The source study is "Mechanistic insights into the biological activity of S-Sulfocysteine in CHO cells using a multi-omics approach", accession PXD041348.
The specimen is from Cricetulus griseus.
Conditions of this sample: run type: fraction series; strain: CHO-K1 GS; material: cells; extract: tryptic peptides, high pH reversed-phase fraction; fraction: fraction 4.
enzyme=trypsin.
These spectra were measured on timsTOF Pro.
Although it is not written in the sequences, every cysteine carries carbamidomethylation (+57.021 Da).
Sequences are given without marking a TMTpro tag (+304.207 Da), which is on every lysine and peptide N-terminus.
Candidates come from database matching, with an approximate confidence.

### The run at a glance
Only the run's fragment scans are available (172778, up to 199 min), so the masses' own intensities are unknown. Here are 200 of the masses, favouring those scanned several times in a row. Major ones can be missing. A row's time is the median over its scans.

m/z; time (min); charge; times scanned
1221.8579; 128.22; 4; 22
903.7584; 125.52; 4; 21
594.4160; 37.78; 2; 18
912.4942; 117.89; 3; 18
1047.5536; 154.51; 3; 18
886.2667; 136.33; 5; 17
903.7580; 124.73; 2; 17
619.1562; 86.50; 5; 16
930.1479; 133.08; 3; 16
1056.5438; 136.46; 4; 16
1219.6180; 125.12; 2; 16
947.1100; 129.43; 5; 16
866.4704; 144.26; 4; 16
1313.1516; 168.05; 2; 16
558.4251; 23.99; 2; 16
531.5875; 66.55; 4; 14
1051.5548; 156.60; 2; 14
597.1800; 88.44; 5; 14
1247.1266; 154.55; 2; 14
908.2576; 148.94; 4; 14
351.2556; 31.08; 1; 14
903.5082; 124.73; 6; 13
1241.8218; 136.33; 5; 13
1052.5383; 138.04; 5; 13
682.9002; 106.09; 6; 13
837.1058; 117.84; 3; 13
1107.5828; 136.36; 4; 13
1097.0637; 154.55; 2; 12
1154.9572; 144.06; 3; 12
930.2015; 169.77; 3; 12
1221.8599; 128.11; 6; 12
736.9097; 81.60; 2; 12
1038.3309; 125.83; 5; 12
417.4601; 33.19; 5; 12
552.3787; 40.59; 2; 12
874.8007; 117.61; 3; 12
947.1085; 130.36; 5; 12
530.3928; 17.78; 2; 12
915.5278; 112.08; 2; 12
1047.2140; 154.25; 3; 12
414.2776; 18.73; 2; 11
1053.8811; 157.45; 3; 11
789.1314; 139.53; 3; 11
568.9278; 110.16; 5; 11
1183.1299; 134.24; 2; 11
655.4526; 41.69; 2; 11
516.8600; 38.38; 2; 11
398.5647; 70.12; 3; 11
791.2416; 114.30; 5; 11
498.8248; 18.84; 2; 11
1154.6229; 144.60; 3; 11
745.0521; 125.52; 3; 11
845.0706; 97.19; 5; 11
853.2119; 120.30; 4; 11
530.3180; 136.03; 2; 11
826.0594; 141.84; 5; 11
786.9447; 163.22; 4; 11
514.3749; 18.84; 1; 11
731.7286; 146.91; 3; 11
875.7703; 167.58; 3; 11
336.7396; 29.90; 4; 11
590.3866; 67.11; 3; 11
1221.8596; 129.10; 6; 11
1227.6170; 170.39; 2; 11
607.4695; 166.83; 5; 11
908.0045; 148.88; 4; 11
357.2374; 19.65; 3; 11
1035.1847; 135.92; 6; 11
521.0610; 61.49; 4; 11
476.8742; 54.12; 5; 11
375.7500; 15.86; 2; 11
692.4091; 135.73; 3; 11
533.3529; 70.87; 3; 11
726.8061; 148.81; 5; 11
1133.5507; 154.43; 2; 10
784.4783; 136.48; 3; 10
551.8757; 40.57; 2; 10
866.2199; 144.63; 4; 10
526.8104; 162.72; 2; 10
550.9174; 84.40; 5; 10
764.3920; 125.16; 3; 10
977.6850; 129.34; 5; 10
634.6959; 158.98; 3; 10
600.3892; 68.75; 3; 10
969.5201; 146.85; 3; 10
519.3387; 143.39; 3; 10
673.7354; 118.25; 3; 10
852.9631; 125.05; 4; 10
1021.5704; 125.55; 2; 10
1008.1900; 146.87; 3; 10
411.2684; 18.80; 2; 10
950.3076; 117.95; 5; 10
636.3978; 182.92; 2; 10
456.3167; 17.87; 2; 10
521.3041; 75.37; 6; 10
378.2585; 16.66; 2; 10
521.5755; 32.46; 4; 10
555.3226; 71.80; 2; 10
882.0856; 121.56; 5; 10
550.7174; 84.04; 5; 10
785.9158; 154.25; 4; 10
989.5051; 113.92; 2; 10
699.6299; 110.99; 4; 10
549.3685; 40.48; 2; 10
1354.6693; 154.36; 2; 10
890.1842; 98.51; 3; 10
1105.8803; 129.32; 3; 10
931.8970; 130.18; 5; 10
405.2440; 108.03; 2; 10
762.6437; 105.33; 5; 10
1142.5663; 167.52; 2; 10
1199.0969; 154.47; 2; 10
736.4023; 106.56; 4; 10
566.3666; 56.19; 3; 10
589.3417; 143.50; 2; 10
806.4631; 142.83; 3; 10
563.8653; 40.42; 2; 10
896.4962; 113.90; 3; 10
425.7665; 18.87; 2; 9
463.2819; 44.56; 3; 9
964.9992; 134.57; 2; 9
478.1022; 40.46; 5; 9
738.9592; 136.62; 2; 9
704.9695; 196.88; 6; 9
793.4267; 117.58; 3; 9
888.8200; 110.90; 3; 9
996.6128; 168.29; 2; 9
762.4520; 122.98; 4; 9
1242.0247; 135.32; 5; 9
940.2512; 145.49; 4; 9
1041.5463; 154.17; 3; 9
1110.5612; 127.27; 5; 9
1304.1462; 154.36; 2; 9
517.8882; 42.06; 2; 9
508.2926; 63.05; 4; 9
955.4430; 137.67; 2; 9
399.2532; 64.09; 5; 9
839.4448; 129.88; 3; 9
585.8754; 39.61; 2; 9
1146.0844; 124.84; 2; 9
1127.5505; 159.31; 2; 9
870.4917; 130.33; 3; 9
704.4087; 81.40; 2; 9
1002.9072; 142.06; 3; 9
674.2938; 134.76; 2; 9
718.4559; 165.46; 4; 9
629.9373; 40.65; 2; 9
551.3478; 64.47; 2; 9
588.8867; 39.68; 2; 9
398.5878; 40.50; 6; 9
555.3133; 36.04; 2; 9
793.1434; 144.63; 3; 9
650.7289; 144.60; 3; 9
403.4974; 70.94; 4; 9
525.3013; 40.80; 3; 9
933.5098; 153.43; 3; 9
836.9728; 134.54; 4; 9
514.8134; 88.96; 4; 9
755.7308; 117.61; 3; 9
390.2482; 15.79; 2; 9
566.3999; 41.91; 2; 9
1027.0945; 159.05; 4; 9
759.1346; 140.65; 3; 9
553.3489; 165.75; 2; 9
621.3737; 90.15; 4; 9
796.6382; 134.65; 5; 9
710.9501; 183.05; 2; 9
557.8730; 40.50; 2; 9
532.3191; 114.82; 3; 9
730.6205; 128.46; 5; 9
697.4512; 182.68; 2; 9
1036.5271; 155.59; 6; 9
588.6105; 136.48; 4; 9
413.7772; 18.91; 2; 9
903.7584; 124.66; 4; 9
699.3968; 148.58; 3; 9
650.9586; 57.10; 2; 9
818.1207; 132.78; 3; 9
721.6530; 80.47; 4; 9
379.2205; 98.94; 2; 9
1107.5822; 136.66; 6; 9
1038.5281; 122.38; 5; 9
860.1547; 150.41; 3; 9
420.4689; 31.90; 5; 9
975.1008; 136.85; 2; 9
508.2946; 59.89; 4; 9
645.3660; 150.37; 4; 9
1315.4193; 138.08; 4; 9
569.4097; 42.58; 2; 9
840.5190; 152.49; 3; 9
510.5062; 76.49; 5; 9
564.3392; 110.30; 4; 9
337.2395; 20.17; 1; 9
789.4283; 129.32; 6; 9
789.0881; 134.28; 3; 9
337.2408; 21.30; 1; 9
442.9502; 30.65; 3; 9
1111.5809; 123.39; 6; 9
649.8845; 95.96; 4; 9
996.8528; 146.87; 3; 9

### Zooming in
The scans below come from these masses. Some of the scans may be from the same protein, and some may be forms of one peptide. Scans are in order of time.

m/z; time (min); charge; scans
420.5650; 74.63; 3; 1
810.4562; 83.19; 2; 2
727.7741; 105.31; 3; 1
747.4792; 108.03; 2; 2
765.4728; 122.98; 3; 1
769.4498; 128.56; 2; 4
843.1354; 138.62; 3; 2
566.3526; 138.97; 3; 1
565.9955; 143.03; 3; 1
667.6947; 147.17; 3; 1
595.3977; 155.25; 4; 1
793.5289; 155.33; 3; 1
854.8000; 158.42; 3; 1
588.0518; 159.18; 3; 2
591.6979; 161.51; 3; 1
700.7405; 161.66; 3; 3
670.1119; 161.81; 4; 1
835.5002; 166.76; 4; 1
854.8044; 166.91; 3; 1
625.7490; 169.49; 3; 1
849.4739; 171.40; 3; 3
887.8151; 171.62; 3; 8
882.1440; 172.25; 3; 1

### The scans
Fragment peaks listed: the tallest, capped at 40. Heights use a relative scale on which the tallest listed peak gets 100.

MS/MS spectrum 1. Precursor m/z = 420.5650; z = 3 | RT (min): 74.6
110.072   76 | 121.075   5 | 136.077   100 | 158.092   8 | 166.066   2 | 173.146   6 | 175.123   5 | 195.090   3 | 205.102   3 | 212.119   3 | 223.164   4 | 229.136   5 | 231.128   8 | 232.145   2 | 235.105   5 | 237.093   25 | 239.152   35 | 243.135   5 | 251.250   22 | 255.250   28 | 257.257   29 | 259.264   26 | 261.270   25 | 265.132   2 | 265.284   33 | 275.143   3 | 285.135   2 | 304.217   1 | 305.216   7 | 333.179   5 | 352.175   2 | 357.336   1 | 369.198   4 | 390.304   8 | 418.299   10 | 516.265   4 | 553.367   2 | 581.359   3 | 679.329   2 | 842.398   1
Peak labels: {"110.072": "immonium H", "136.077": "immonium Y", "158.092": "y1-17", "285.135": "internal FH", "305.216": "whole tag", "352.175": "y3-17", "369.198": "y3", "390.304": "a1", "418.299": "b1", "516.265": "y4", "553.367": "a2", "581.359": "b2", "679.329": "y5", "842.398": "y6"}
Rank 1: LYYFHGR
Probability: 0.99
Alternatives: none

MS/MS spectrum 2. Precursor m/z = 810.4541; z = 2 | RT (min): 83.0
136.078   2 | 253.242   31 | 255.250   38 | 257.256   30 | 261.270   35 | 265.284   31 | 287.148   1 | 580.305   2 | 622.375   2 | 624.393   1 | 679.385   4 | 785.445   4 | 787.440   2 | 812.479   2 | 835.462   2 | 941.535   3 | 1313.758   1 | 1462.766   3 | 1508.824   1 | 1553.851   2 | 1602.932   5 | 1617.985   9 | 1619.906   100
Peak labels: {"580.305": "b3", "622.375": "y3", "785.445": "y4", "835.462": "b6", "941.535": "y6", "1619.906": "p"}
Rank 1: GSMVGVYNGK
Probability: 0.90
Alternatives: none

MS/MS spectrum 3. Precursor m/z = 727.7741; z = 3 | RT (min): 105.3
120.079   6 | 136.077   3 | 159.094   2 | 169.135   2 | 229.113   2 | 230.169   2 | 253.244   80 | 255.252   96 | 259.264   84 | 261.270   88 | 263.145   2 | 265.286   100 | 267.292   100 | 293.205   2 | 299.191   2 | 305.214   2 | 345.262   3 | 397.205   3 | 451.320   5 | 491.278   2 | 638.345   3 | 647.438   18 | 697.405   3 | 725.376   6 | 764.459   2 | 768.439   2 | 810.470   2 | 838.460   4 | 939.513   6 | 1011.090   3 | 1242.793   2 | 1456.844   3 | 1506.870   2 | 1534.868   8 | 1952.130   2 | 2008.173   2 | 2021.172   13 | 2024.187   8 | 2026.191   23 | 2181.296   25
Peak labels: {"120.079": "immonium F", "136.077": "immonium Y", "305.214": "whole tag", "451.320": "y1", "491.278": "b2", "638.345": "b3", "647.438": "y3", "725.376": "b4", "810.470": "a5", "838.460": "b5", "939.513": "b6", "1242.793": "y5", "1506.870": "a8", "1534.868": "b8", "2181.296": "p"}
Rank 1: GEFSITYKPVK
Probability: 0.90
Alternatives: none

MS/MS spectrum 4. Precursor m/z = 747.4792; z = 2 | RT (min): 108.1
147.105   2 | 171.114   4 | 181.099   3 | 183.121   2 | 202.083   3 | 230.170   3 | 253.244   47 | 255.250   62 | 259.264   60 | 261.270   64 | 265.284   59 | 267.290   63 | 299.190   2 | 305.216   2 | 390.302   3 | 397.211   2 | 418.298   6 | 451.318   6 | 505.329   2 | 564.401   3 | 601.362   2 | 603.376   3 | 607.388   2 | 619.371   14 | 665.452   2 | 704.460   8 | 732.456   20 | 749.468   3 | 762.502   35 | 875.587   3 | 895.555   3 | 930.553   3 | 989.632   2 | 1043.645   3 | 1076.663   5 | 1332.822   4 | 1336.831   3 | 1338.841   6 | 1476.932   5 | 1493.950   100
Peak labels: {"305.216": "whole tag", "390.302": "a1", "418.298": "b1", "451.318": "y1", "505.329": "b2", "564.401": "y2", "601.362": "b3-18", "619.371": "b3", "665.452": "y3", "704.460": "a4", "732.456": "b4", "762.502": "y4", "875.587": "y5", "930.553": "b6", "989.632": "y6", "1043.645": "b7", "1076.663": "y7", "1493.950": "p"}
Rank 1: ISNIPTIK
Probability: 0.99
Alternatives: none

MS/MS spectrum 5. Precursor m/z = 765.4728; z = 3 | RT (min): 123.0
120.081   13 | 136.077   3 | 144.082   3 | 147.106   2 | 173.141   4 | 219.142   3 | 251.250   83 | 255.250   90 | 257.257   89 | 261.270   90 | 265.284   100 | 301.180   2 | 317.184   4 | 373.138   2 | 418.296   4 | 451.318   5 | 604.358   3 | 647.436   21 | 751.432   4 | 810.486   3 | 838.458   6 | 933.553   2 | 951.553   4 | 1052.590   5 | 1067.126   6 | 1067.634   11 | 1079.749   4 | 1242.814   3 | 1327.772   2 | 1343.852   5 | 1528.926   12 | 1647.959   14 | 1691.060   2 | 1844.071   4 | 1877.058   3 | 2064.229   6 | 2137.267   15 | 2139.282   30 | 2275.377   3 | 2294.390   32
Relative to scan 3, this peptide measures about 113.10 Da heavier. Shared peaks include that scan's y1, y3 and y5. Moved by the same mass: that scan's b3 to 751.432 (b4 here), b4 to 838.458 (b5 here), b5 to 951.553 (b6 here), b6 to 1052.590 (b7 here), b8 to 1647.959 (b9 here).
Peak labels: {"120.081": "immonium F", "136.077": "immonium Y", "418.296": "b1", "451.318": "y1", "604.358": "b3", "647.436": "y3", "751.432": "b4", "838.458": "b5", "933.553": "b6-18", "951.553": "b6", "1052.590": "b7", "1079.749": "y4", "1242.814": "y5", "1343.852": "y6", "1647.959": "b9", "1691.060": "y9", "1844.071": "b11", "2294.390": "p"}
Rank 1: LGEFSITYKPVK
Probability: 0.90
Alternatives: none

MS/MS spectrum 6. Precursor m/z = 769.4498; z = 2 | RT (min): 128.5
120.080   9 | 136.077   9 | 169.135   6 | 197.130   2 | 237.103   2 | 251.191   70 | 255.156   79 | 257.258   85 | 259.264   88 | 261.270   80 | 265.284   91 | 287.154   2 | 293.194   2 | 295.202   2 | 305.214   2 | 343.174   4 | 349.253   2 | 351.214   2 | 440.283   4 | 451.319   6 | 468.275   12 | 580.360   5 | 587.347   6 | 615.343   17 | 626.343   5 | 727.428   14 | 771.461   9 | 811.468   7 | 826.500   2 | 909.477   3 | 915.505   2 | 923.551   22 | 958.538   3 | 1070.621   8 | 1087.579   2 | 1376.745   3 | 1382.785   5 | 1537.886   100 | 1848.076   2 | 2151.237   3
Peak labels: {"120.080": "immonium F", "136.077": "immonium Y", "305.214": "whole tag", "440.283": "a1", "451.319": "y1", "468.275": "b1", "580.360": "y2", "587.347": "a2", "615.343": "b2", "727.428": "y3", "811.468": "b4", "826.500": "y4", "923.551": "y5", "958.538": "b5", "1070.621": "y6", "1087.579": "b6", "1537.886": "p"}
Rank 1: YFPVFEK
Probability: 0.99
Alternatives: none

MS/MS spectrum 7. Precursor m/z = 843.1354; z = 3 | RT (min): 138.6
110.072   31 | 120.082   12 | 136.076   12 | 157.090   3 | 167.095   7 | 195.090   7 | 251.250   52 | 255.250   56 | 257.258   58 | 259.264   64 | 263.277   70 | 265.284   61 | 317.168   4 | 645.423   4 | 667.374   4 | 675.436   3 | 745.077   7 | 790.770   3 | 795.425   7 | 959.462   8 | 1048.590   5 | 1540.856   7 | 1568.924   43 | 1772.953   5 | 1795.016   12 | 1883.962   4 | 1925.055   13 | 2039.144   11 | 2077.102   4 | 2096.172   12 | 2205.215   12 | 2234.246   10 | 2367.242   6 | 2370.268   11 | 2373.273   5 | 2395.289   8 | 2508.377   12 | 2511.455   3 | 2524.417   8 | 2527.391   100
Peak labels: {"110.072": "immonium H", "120.082": "immonium F", "136.076": "immonium Y", "667.374": "b3", "675.436": "internal EIK", "795.425": "b4", "959.462": "y8", "1048.590": "b13^2+", "1568.924": "b8", "1795.016": "b10", "2039.144": "b12", "2096.172": "b13", "2527.391": "p"}
Rank 1: TFNQVEIKPEMIGHYL
Probability: 0.40
Alternatives: none

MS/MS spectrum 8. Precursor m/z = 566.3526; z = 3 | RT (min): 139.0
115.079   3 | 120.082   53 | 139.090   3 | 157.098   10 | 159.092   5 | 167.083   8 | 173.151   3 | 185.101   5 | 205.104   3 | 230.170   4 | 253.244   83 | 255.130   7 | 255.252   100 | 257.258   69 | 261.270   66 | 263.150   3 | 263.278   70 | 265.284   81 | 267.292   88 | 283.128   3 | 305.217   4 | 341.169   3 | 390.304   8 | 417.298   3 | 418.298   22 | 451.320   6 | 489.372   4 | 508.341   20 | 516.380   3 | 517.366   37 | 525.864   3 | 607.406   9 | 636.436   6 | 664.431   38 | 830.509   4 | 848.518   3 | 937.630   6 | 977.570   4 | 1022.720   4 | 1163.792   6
Peak labels: {"120.082": "immonium F", "390.304": "a1", "418.298": "b1", "451.320": "y1", "489.372": "a2", "508.341": "y2", "517.366": "b2", "607.406": "y3", "636.436": "a3", "664.431": "b3", "830.509": "b5-18", "848.518": "b5", "977.570": "b6"}
Rank 1: LVFPSEIVGK
Probability: 0.99
Alternatives: none

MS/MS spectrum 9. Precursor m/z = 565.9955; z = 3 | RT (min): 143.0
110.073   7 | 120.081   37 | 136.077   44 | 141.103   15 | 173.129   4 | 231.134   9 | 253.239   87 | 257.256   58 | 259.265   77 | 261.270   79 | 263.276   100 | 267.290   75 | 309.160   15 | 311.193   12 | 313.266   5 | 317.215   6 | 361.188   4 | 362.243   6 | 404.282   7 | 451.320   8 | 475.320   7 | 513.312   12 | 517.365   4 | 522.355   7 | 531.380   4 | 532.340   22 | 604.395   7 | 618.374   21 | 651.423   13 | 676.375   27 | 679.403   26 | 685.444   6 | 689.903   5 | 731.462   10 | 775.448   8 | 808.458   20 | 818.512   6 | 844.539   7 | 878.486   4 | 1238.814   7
Peak labels: {"120.081": "immonium F", "136.077": "immonium Y", "362.243": "b1", "475.320": "b2", "513.312": "y5", "532.340": "b3", "676.375": "y6", "679.403": "b4", "775.448": "y7", "808.458": "b5"}
Rank 1: GLGFELVYGPAIR
Probability: 0.99
Alternatives: none

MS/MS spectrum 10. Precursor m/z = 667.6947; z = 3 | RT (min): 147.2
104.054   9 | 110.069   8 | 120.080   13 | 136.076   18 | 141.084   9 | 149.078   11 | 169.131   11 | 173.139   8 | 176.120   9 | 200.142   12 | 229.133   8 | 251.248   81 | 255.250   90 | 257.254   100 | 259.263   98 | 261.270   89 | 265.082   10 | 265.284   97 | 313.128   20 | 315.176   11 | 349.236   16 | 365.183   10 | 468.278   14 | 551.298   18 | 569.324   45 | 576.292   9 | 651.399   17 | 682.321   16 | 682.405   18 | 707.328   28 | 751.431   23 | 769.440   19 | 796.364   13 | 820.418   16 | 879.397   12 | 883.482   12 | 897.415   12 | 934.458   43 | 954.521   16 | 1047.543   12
Peak labels: {"104.054": "immonium M", "136.076": "immonium Y", "468.278": "b1", "569.324": "b2", "576.292": "y4", "682.405": "b3", "707.328": "y5", "751.431": "b4-18", "769.440": "b4", "820.418": "y6", "883.482": "b5", "934.458": "y7", "954.521": "b6", "1047.543": "y8"}
Rank 1: YTISNALNLMQICR
Probability: 0.99
Alternatives: none

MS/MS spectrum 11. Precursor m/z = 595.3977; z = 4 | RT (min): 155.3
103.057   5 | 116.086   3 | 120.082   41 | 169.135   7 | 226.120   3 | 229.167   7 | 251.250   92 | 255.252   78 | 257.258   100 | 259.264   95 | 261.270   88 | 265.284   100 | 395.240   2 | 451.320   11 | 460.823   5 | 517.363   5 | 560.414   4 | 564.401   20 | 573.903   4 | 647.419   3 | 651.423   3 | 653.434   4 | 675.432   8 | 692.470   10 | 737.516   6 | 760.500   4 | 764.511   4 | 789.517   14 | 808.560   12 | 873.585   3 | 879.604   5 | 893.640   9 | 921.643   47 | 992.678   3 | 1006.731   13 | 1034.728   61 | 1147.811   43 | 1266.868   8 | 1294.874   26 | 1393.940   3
Peak labels: {"120.082": "immonium F", "451.320": "y1", "564.401": "y2", "675.432": "y3-17", "692.470": "y3", "737.516": "b1", "789.517": "y4", "808.560": "b2", "893.640": "a3", "921.643": "b3", "1006.731": "a4", "1034.728": "b4", "1147.811": "b5", "1294.874": "b6", "1393.940": "b7"}
Rank 1: KAIIIFVPVPQLK
Probability: 0.99
Alternatives: none

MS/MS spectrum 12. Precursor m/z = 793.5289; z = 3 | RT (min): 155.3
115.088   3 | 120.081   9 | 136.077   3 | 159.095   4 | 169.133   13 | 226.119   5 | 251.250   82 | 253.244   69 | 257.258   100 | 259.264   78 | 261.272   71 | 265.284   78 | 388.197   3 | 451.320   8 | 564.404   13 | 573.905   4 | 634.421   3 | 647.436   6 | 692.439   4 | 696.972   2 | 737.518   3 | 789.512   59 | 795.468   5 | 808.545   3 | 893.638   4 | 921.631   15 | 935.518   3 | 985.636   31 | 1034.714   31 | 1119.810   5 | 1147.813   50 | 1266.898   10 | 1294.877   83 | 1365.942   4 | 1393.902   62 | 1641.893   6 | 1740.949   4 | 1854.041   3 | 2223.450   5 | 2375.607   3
Same neutral mass as scan 11, at another charge and at about the same time. Shared peaks include that scan's b2, b3, b4, b5, b6, y1, y2 and y4.
Peak labels: {"120.081": "immonium F", "451.320": "y1", "564.404": "y2", "737.518": "b1", "789.512": "y4", "808.545": "b2", "893.638": "a3", "921.631": "b3", "985.636": "y6", "1034.714": "b4", "1119.810": "a5", "1147.813": "b5", "1294.877": "b6"}
Rank 1: KAIIIFVPVPQLK
Probability: 0.99
Alternatives: none

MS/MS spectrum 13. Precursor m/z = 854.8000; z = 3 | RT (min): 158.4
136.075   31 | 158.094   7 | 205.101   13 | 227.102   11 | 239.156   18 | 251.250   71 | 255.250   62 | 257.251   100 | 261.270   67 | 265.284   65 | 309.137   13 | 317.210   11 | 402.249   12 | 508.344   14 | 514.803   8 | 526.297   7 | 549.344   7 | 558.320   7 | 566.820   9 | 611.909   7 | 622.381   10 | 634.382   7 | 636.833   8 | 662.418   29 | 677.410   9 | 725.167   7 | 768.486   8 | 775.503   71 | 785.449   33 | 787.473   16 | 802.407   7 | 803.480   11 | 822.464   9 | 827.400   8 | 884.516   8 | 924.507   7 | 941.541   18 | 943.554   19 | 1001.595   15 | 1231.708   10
Against scan 2, the neutral mass is about 942.48 Da heavier. Shared peaks include scan 2's y3, y4 and y6.
Peak labels: {"136.075": "immonium Y", "508.344": "y2", "549.344": "b2", "622.381": "y3", "662.418": "b3", "775.503": "b4", "785.449": "y4", "884.516": "y5", "924.507": "y6-17", "941.541": "y6", "1001.595": "b6", "1231.708": "b8"}
Rank 1: MIILPEMVGSM[+15.9949]VGVYNGK
Probability: 0.95
Alternatives: MIILPEM[+15.9949]VGSMVGVYNGK - 0.05
These differ only in where the modification sits.

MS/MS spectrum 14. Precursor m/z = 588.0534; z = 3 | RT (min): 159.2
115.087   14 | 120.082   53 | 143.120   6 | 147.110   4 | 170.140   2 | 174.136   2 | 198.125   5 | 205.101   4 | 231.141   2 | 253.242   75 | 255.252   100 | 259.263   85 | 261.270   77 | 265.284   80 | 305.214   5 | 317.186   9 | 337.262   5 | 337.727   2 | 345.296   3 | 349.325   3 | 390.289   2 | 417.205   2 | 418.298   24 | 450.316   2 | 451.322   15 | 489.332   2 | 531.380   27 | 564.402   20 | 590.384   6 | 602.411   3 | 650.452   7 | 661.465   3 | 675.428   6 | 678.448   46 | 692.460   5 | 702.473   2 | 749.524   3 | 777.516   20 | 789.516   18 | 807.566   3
Against scan 11, this peptide measures about 616.42 Da lighter. Shared peaks include that scan's y1, y2, y3 and y4. Moved by the same mass: that scan's b4 to 418.298 (b1 here), b5 to 531.380 (b2 here), b6 to 678.448 (b3 here), b7 to 777.516 (b4 here).
Peak labels: {"120.082": "immonium F", "305.214": "whole tag", "418.298": "b1", "451.322": "y1", "531.380": "b2", "564.402": "y2", "650.452": "a3", "675.428": "y3-17", "678.448": "b3", "692.460": "y3", "749.524": "a4", "777.516": "b4", "789.516": "y4"}
Rank 1: IIFVPVPQLK
Probability: 0.99
Alternatives: none

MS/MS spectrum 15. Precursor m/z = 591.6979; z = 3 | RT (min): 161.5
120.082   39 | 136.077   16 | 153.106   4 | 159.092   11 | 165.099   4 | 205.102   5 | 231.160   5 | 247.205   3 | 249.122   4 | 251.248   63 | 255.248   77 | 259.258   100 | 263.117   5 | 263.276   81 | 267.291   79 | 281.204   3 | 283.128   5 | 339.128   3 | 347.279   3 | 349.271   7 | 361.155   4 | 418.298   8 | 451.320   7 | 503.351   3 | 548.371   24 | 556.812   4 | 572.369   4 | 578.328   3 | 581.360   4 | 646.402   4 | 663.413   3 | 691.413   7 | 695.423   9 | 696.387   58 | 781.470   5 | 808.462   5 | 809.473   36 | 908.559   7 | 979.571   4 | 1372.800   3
Peak labels: {"120.082": "immonium F", "136.077": "immonium Y", "418.298": "b1", "451.320": "y1", "548.371": "y2", "581.360": "b2", "696.387": "b3", "809.473": "b4", "979.571": "b6"}
Rank 1: LYDIVAVFPK
Probability: 0.99
Alternatives: none

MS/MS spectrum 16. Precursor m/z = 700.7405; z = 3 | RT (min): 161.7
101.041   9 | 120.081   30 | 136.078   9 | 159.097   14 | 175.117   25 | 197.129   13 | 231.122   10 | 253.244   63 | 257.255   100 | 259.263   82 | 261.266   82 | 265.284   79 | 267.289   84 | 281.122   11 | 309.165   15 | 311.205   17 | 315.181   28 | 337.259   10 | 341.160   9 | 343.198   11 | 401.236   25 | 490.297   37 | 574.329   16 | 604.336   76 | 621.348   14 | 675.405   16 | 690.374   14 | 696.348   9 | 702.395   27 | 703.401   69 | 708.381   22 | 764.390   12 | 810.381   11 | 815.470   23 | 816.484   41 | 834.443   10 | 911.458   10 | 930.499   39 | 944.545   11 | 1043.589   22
Peak labels: {"175.117": "y1", "490.297": "b2", "574.329": "y5", "604.336": "b3", "675.405": "a4", "702.395": "y6", "703.401": "b4", "815.470": "y7", "816.484": "b5", "930.499": "y8", "944.545": "b6", "1043.589": "y9"}
Rank 1: ANNVLQLLDIQASQLR
Probability: 0.99
Alternatives: none

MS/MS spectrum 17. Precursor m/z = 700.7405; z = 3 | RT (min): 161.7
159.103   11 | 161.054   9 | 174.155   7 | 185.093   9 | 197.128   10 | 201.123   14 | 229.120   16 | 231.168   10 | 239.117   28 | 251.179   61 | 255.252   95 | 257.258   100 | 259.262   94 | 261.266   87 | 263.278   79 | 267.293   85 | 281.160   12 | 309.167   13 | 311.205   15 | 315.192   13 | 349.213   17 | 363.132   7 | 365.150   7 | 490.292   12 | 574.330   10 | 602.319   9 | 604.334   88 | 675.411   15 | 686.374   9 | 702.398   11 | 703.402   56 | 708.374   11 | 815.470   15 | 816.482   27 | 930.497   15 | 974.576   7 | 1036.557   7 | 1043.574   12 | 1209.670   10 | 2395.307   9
Same precursor as scan 16 and at about the same time. Shared peaks include that scan's b2, b3, b4, b5, y5, y7, y8 and y9.
Peak labels: {"490.292": "b2", "574.330": "y5", "604.334": "b3", "675.411": "a4", "686.374": "b4-17", "703.402": "b4", "815.470": "y7", "816.482": "b5", "930.497": "y8", "1043.574": "y9"}
Rank 1: ANNVLQLLDIQASQLR
Probability: 0.99
Alternatives: none

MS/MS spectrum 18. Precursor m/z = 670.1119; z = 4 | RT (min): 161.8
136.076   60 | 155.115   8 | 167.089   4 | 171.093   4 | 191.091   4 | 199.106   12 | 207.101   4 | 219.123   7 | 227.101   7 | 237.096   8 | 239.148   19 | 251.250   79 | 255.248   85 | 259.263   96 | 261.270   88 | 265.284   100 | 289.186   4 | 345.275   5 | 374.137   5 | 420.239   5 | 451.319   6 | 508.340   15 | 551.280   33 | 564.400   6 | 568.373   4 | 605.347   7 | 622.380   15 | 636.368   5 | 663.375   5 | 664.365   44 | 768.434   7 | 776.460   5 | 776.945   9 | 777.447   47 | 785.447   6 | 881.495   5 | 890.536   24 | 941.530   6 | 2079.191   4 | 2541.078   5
Peak labels: {"136.076": "immonium Y", "374.137": "internal PEM[+15.9949]", "420.239": "b1", "451.319": "y1", "508.340": "y2", "551.280": "b2", "622.380": "y3", "636.368": "a3", "664.365": "b3", "777.447": "b4", "785.447": "y4", "890.536": "b5", "941.530": "y6"}
Rank 1: DMIILPEM[+15.9949]VGSMVGVYNGK
Probability: 0.50
Alternatives: DMIILPEMVGSM[+15.9949]VGVYNGK - 0.45
These differ only in where the modification sits.

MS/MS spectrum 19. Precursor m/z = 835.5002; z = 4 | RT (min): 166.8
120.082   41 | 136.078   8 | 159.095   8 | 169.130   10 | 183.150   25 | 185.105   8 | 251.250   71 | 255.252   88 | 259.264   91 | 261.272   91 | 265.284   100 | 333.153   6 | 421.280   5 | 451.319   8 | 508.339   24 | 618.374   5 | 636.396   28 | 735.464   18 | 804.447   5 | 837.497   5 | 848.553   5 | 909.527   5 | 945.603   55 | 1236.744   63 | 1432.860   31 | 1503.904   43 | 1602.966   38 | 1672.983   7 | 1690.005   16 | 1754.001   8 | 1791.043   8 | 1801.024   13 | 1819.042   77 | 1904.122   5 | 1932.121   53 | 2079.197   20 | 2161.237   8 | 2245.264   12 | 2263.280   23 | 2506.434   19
Peak labels: {"120.082": "immonium F", "451.319": "y1", "508.339": "y2", "636.396": "y3", "735.464": "y4", "804.447": "b4", "848.553": "y5", "909.527": "y14-18^2+", "945.603": "y6", "1236.744": "b5", "1432.860": "b7", "1503.904": "b8", "1602.966": "b9", "1672.983": "b10-17", "1690.005": "b10", "1791.043": "a11", "1801.024": "b11-18", "1819.042": "b11", "1904.122": "a12", "1932.121": "b12", "2079.197": "b13", "2263.280": "b15-18"}
Rank 1: QEIEKPVAVSELFTTLPIVQGK
Probability: 0.99
Alternatives: none

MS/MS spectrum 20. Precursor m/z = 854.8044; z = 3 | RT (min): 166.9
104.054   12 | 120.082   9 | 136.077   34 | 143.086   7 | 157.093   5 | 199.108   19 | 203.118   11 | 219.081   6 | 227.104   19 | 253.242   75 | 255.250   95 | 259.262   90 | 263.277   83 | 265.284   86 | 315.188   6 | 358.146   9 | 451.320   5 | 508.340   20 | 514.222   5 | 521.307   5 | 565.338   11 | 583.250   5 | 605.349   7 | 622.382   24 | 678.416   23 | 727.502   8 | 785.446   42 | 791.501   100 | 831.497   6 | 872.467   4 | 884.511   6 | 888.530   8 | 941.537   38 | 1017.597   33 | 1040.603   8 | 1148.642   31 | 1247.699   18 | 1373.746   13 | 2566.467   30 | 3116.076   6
Same precursor as scan 13, but 8 min later. A modification may sit on another residue here, which would move the fragments between the two sites. Shared peaks include that scan's y2, y3, y4, y5 and y6.
Peak labels: {"104.054": "immonium M", "136.077": "immonium Y", "199.108": "internal PE-28", "219.081": "internal SM", "227.104": "internal PE", "451.320": "y1", "508.340": "y2", "565.338": "b2", "622.382": "y3", "678.416": "b3", "727.502": "b4-64", "785.446": "y4", "791.501": "b4", "884.511": "y5", "941.537": "y6", "1017.597": "b6", "1040.603": "y7", "1148.642": "b7", "1247.699": "b8", "1373.746": "b10-18"}
Rank 1: M[+15.9949]IILPEMVGSMVGVYNGK
Probability: 0.99
Alternatives: none

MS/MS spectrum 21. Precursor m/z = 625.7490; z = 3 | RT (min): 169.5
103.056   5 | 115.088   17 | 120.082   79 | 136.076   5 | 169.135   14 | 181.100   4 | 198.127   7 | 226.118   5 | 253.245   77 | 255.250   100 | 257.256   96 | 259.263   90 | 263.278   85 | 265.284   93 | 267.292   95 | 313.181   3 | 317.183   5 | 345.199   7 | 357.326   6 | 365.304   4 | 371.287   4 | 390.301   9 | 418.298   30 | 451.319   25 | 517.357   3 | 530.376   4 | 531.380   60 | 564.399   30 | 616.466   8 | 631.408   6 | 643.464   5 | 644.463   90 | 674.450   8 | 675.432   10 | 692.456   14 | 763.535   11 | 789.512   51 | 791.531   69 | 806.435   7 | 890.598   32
Compared with scan 14, this peptide measures about 113.09 Da heavier. Shared peaks include that scan's b1, b2, y1, y2, y3 and y4. Shifted by that mass: that scan's b3 to 791.531 (b4 here), b4 to 890.598 (b5 here).
Peak labels: {"120.082": "immonium F", "390.301": "a1", "418.298": "b1", "451.319": "y1", "531.380": "b2", "564.399": "y2", "616.466": "a3", "644.463": "b3", "674.450": "y3-18", "675.432": "y3-17", "692.456": "y3", "763.535": "a4", "789.512": "y4", "791.531": "b4", "890.598": "b5"}
Rank 1: IIIFVPVPQLK
Probability: 0.99
Alternatives: none

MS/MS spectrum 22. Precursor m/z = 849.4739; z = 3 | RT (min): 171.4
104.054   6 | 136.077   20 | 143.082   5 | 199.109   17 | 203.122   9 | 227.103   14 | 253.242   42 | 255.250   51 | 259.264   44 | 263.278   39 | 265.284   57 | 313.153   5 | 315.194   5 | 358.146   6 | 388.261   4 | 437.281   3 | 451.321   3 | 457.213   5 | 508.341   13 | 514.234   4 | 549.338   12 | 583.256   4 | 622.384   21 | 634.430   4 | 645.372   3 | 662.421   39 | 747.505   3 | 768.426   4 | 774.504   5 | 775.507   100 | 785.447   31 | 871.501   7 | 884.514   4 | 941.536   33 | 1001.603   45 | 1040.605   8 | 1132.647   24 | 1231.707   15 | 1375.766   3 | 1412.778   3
Relative to scan 13, this peptide measures about 15.98 Da lighter. Recurring here: that scan's b4, b6, b8, y2, y3, y4, y5 and y6.
Peak labels: {"104.054": "immonium M", "136.077": "immonium Y", "199.109": "internal PE-28", "227.103": "internal PE", "451.321": "y1", "457.213": "internal PEMV", "508.341": "y2", "514.234": "internal PEMVG", "549.338": "b2", "622.384": "y3", "634.430": "a3", "662.421": "b3", "768.426": "y4-17", "775.507": "b4", "785.447": "y4", "884.514": "y5", "941.536": "y6", "1001.603": "b6", "1040.605": "y7", "1132.647": "b7", "1231.707": "b8", "1375.766": "b10"}
Rank 1: MIILPEMVGSMVGVYNGK
Probability: 0.99
Alternatives: none

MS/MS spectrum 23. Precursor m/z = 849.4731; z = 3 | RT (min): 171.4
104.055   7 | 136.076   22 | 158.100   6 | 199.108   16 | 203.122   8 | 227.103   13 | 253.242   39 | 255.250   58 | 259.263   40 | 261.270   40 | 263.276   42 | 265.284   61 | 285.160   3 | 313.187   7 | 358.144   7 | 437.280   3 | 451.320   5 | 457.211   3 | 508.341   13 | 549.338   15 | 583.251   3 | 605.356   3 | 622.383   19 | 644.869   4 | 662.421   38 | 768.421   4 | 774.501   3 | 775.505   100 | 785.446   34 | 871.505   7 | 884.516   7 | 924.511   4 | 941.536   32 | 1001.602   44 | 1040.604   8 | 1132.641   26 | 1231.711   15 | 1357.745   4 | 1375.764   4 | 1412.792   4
Same precursor as scan 22 and at about the same time. Shared peaks include that scan's b10, y1, y2, y3, y4, y5, y6 and y7.
Peak labels: {"136.076": "immonium Y", "199.108": "internal PE-28", "227.103": "internal PE", "358.144": "internal PEM", "451.320": "y1", "457.211": "internal PEMV", "508.341": "y2", "549.338": "b2", "605.356": "y3-17", "622.383": "y3", "662.421": "b3", "768.421": "y4-17", "775.505": "b4", "785.446": "y4", "884.516": "y5", "924.511": "y6-17", "941.536": "y6", "1001.602": "b6", "1040.604": "y7", "1132.641": "b7", "1231.711": "b8", "1357.745": "b10-18", "1375.764": "b10"}
Rank 1: MIILPEMVGSMVGVYNGK
Probability: 0.99
Alternatives: none

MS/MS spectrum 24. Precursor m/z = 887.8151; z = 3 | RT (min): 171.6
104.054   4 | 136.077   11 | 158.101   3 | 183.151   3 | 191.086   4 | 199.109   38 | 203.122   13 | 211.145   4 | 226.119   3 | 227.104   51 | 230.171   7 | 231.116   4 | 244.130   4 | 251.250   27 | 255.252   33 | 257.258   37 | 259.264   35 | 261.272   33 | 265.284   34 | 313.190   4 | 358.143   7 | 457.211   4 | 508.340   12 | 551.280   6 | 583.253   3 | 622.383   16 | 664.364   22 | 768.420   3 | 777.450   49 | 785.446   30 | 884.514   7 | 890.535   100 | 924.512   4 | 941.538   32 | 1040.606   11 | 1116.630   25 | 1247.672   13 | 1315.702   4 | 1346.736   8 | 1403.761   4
Compared with scan 22, this peptide measures about 115.02 Da heavier. The peaks in common include scan 22's y2, y3, y4, y5, y6 and y7. Moved by the same mass: scan 22's b2 to 664.364 (b3 here), b3 to 777.450 (b4 here), b4 to 890.535 (b5 here), b6 to 1116.630 (b7 here), b7 to 1247.672 (b8 here).
Peak labels: {"104.054": "immonium M", "136.077": "immonium Y", "183.151": "internal LP-28", "199.109": "internal PE-28", "203.122": "internal MV-28", "211.145": "internal LP", "226.119": "internal VGS-18", "227.104": "internal PE", "231.116": "internal MV", "244.130": "internal VGS", "358.143": "internal PEM", "457.211": "internal PEMV", "508.340": "y2", "551.280": "b2", "622.383": "y3", "664.364": "b3", "768.420": "y4-17", "777.450": "b4", "785.446": "y4", "884.514": "y5", "890.535": "b5", "924.512": "y6-17", "941.538": "y6", "1040.606": "y7", "1116.630": "b7", "1247.672": "b8", "1315.702": "y10", "1346.736": "b9", "1403.761": "b10"}
Rank 1: DMIILPEMVGSMVGVYNGK
Probability: 0.99
Alternatives: none

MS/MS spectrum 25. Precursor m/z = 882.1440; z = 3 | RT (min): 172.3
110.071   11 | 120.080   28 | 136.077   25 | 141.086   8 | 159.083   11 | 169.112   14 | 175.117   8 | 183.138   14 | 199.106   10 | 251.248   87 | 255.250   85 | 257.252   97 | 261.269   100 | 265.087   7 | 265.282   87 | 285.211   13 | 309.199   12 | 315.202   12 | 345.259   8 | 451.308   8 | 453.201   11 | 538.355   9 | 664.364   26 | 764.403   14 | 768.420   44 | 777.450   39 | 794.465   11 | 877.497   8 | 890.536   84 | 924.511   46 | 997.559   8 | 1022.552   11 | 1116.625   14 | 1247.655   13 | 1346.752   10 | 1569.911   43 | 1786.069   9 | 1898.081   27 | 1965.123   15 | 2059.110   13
Peak labels: {"136.077": "immonium Y", "664.364": "b3", "768.420": "y4", "777.450": "b4", "890.536": "b5", "924.511": "y6", "1116.625": "b7", "1247.655": "b8", "1346.752": "b9"}
Rank 1: DMIILPEMVGSMVGVYN[-17.0265]GK
Probability: 0.40
Alternatives: none

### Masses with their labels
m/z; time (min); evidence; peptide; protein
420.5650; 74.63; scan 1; LYYFHGR; Glutathione S-transferase (G3I5H1)
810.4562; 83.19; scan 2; GSMVGVYNGK; Rps15
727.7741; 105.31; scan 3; GEFSITYKPVK; Rps15
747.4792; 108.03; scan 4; ISNIPTIK; Glutathione S-transferase (G3I5H1)
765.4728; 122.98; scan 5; LGEFSITYKPVK; Rps15
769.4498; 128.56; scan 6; YFPVFEK; Glutathione S-transferase (G3I5H1)
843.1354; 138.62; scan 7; TFNQVEIKPEMIGHYL (only a guess); Rps15, if the peptide is right
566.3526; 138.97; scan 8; LVFPSEIVGK; Rps7
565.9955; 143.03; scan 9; GLGFELVYGPAIR; Ribonuclease P protein subunit p30 (A0A061IDF5)
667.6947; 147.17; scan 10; YTISNALNLMQICR; Ribonuclease P protein subunit p30 (A0A061IDF5)
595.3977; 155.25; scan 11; KAIIIFVPVPQLK; Rps7
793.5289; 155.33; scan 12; KAIIIFVPVPQLK; Rps7
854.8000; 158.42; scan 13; MIILPEMVGSM[+15.9949]VGVYNGK (site uncertain); Rps15
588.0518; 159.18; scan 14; IIFVPVPQLK; Rps7
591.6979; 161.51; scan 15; LYDIVAVFPK; Ribonuclease P protein subunit p30 (A0A061IDF5)
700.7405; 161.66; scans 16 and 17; ANNVLQLLDIQASQLR; Abi1
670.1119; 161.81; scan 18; DMIILPEM[+15.9949]VGSMVGVYNGK (site uncertain); Rps15
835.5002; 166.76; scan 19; QEIEKPVAVSELFTTLPIVQGK; Ribonuclease P protein subunit p30 (A0A061IDF5)
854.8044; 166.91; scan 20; M[+15.9949]IILPEMVGSMVGVYNGK; Rps15
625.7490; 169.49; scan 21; IIIFVPVPQLK; Rps7
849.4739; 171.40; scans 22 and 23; MIILPEMVGSMVGVYNGK; Rps15
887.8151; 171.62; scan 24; DMIILPEMVGSMVGVYNGK; Rps15
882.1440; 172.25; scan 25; DMIILPEMVGSMVGVYN[-17.0265]GK (only a guess); Rps15, if the peptide is right

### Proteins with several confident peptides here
- Scans 1, 4 and 6: 3 peptides of Glutathione S-transferase (LOC100753254, G3I5H1). These scans cover residues 7-13, 132-138 and 188-195 of its 222 residues.
- Scans 2, 3, 5, 13, 18, 20, 22, 23 and 24: 5 peptides of 40S ribosomal protein S15 (Rps15, A0A8C2LFJ8). These scans cover residues 87-105 and 121-132 of its 150 residues. Scans 7 and 25 may belong here too.
- Scans 8, 11, 12, 14 and 21: 4 peptides of 40S ribosomal protein S7 (Rps7, A0A3L7HDQ3). These scans cover residues 58-70 and 133-142 of its 194 residues.
- Scans 9, 10, 15 and 19: 4 peptides of Ribonuclease P protein subunit p30 (H671_3g9144, A0A061IDF5). These scans cover residues 46-67, 99-108, 149-161 and 168-181 of its 274 residues.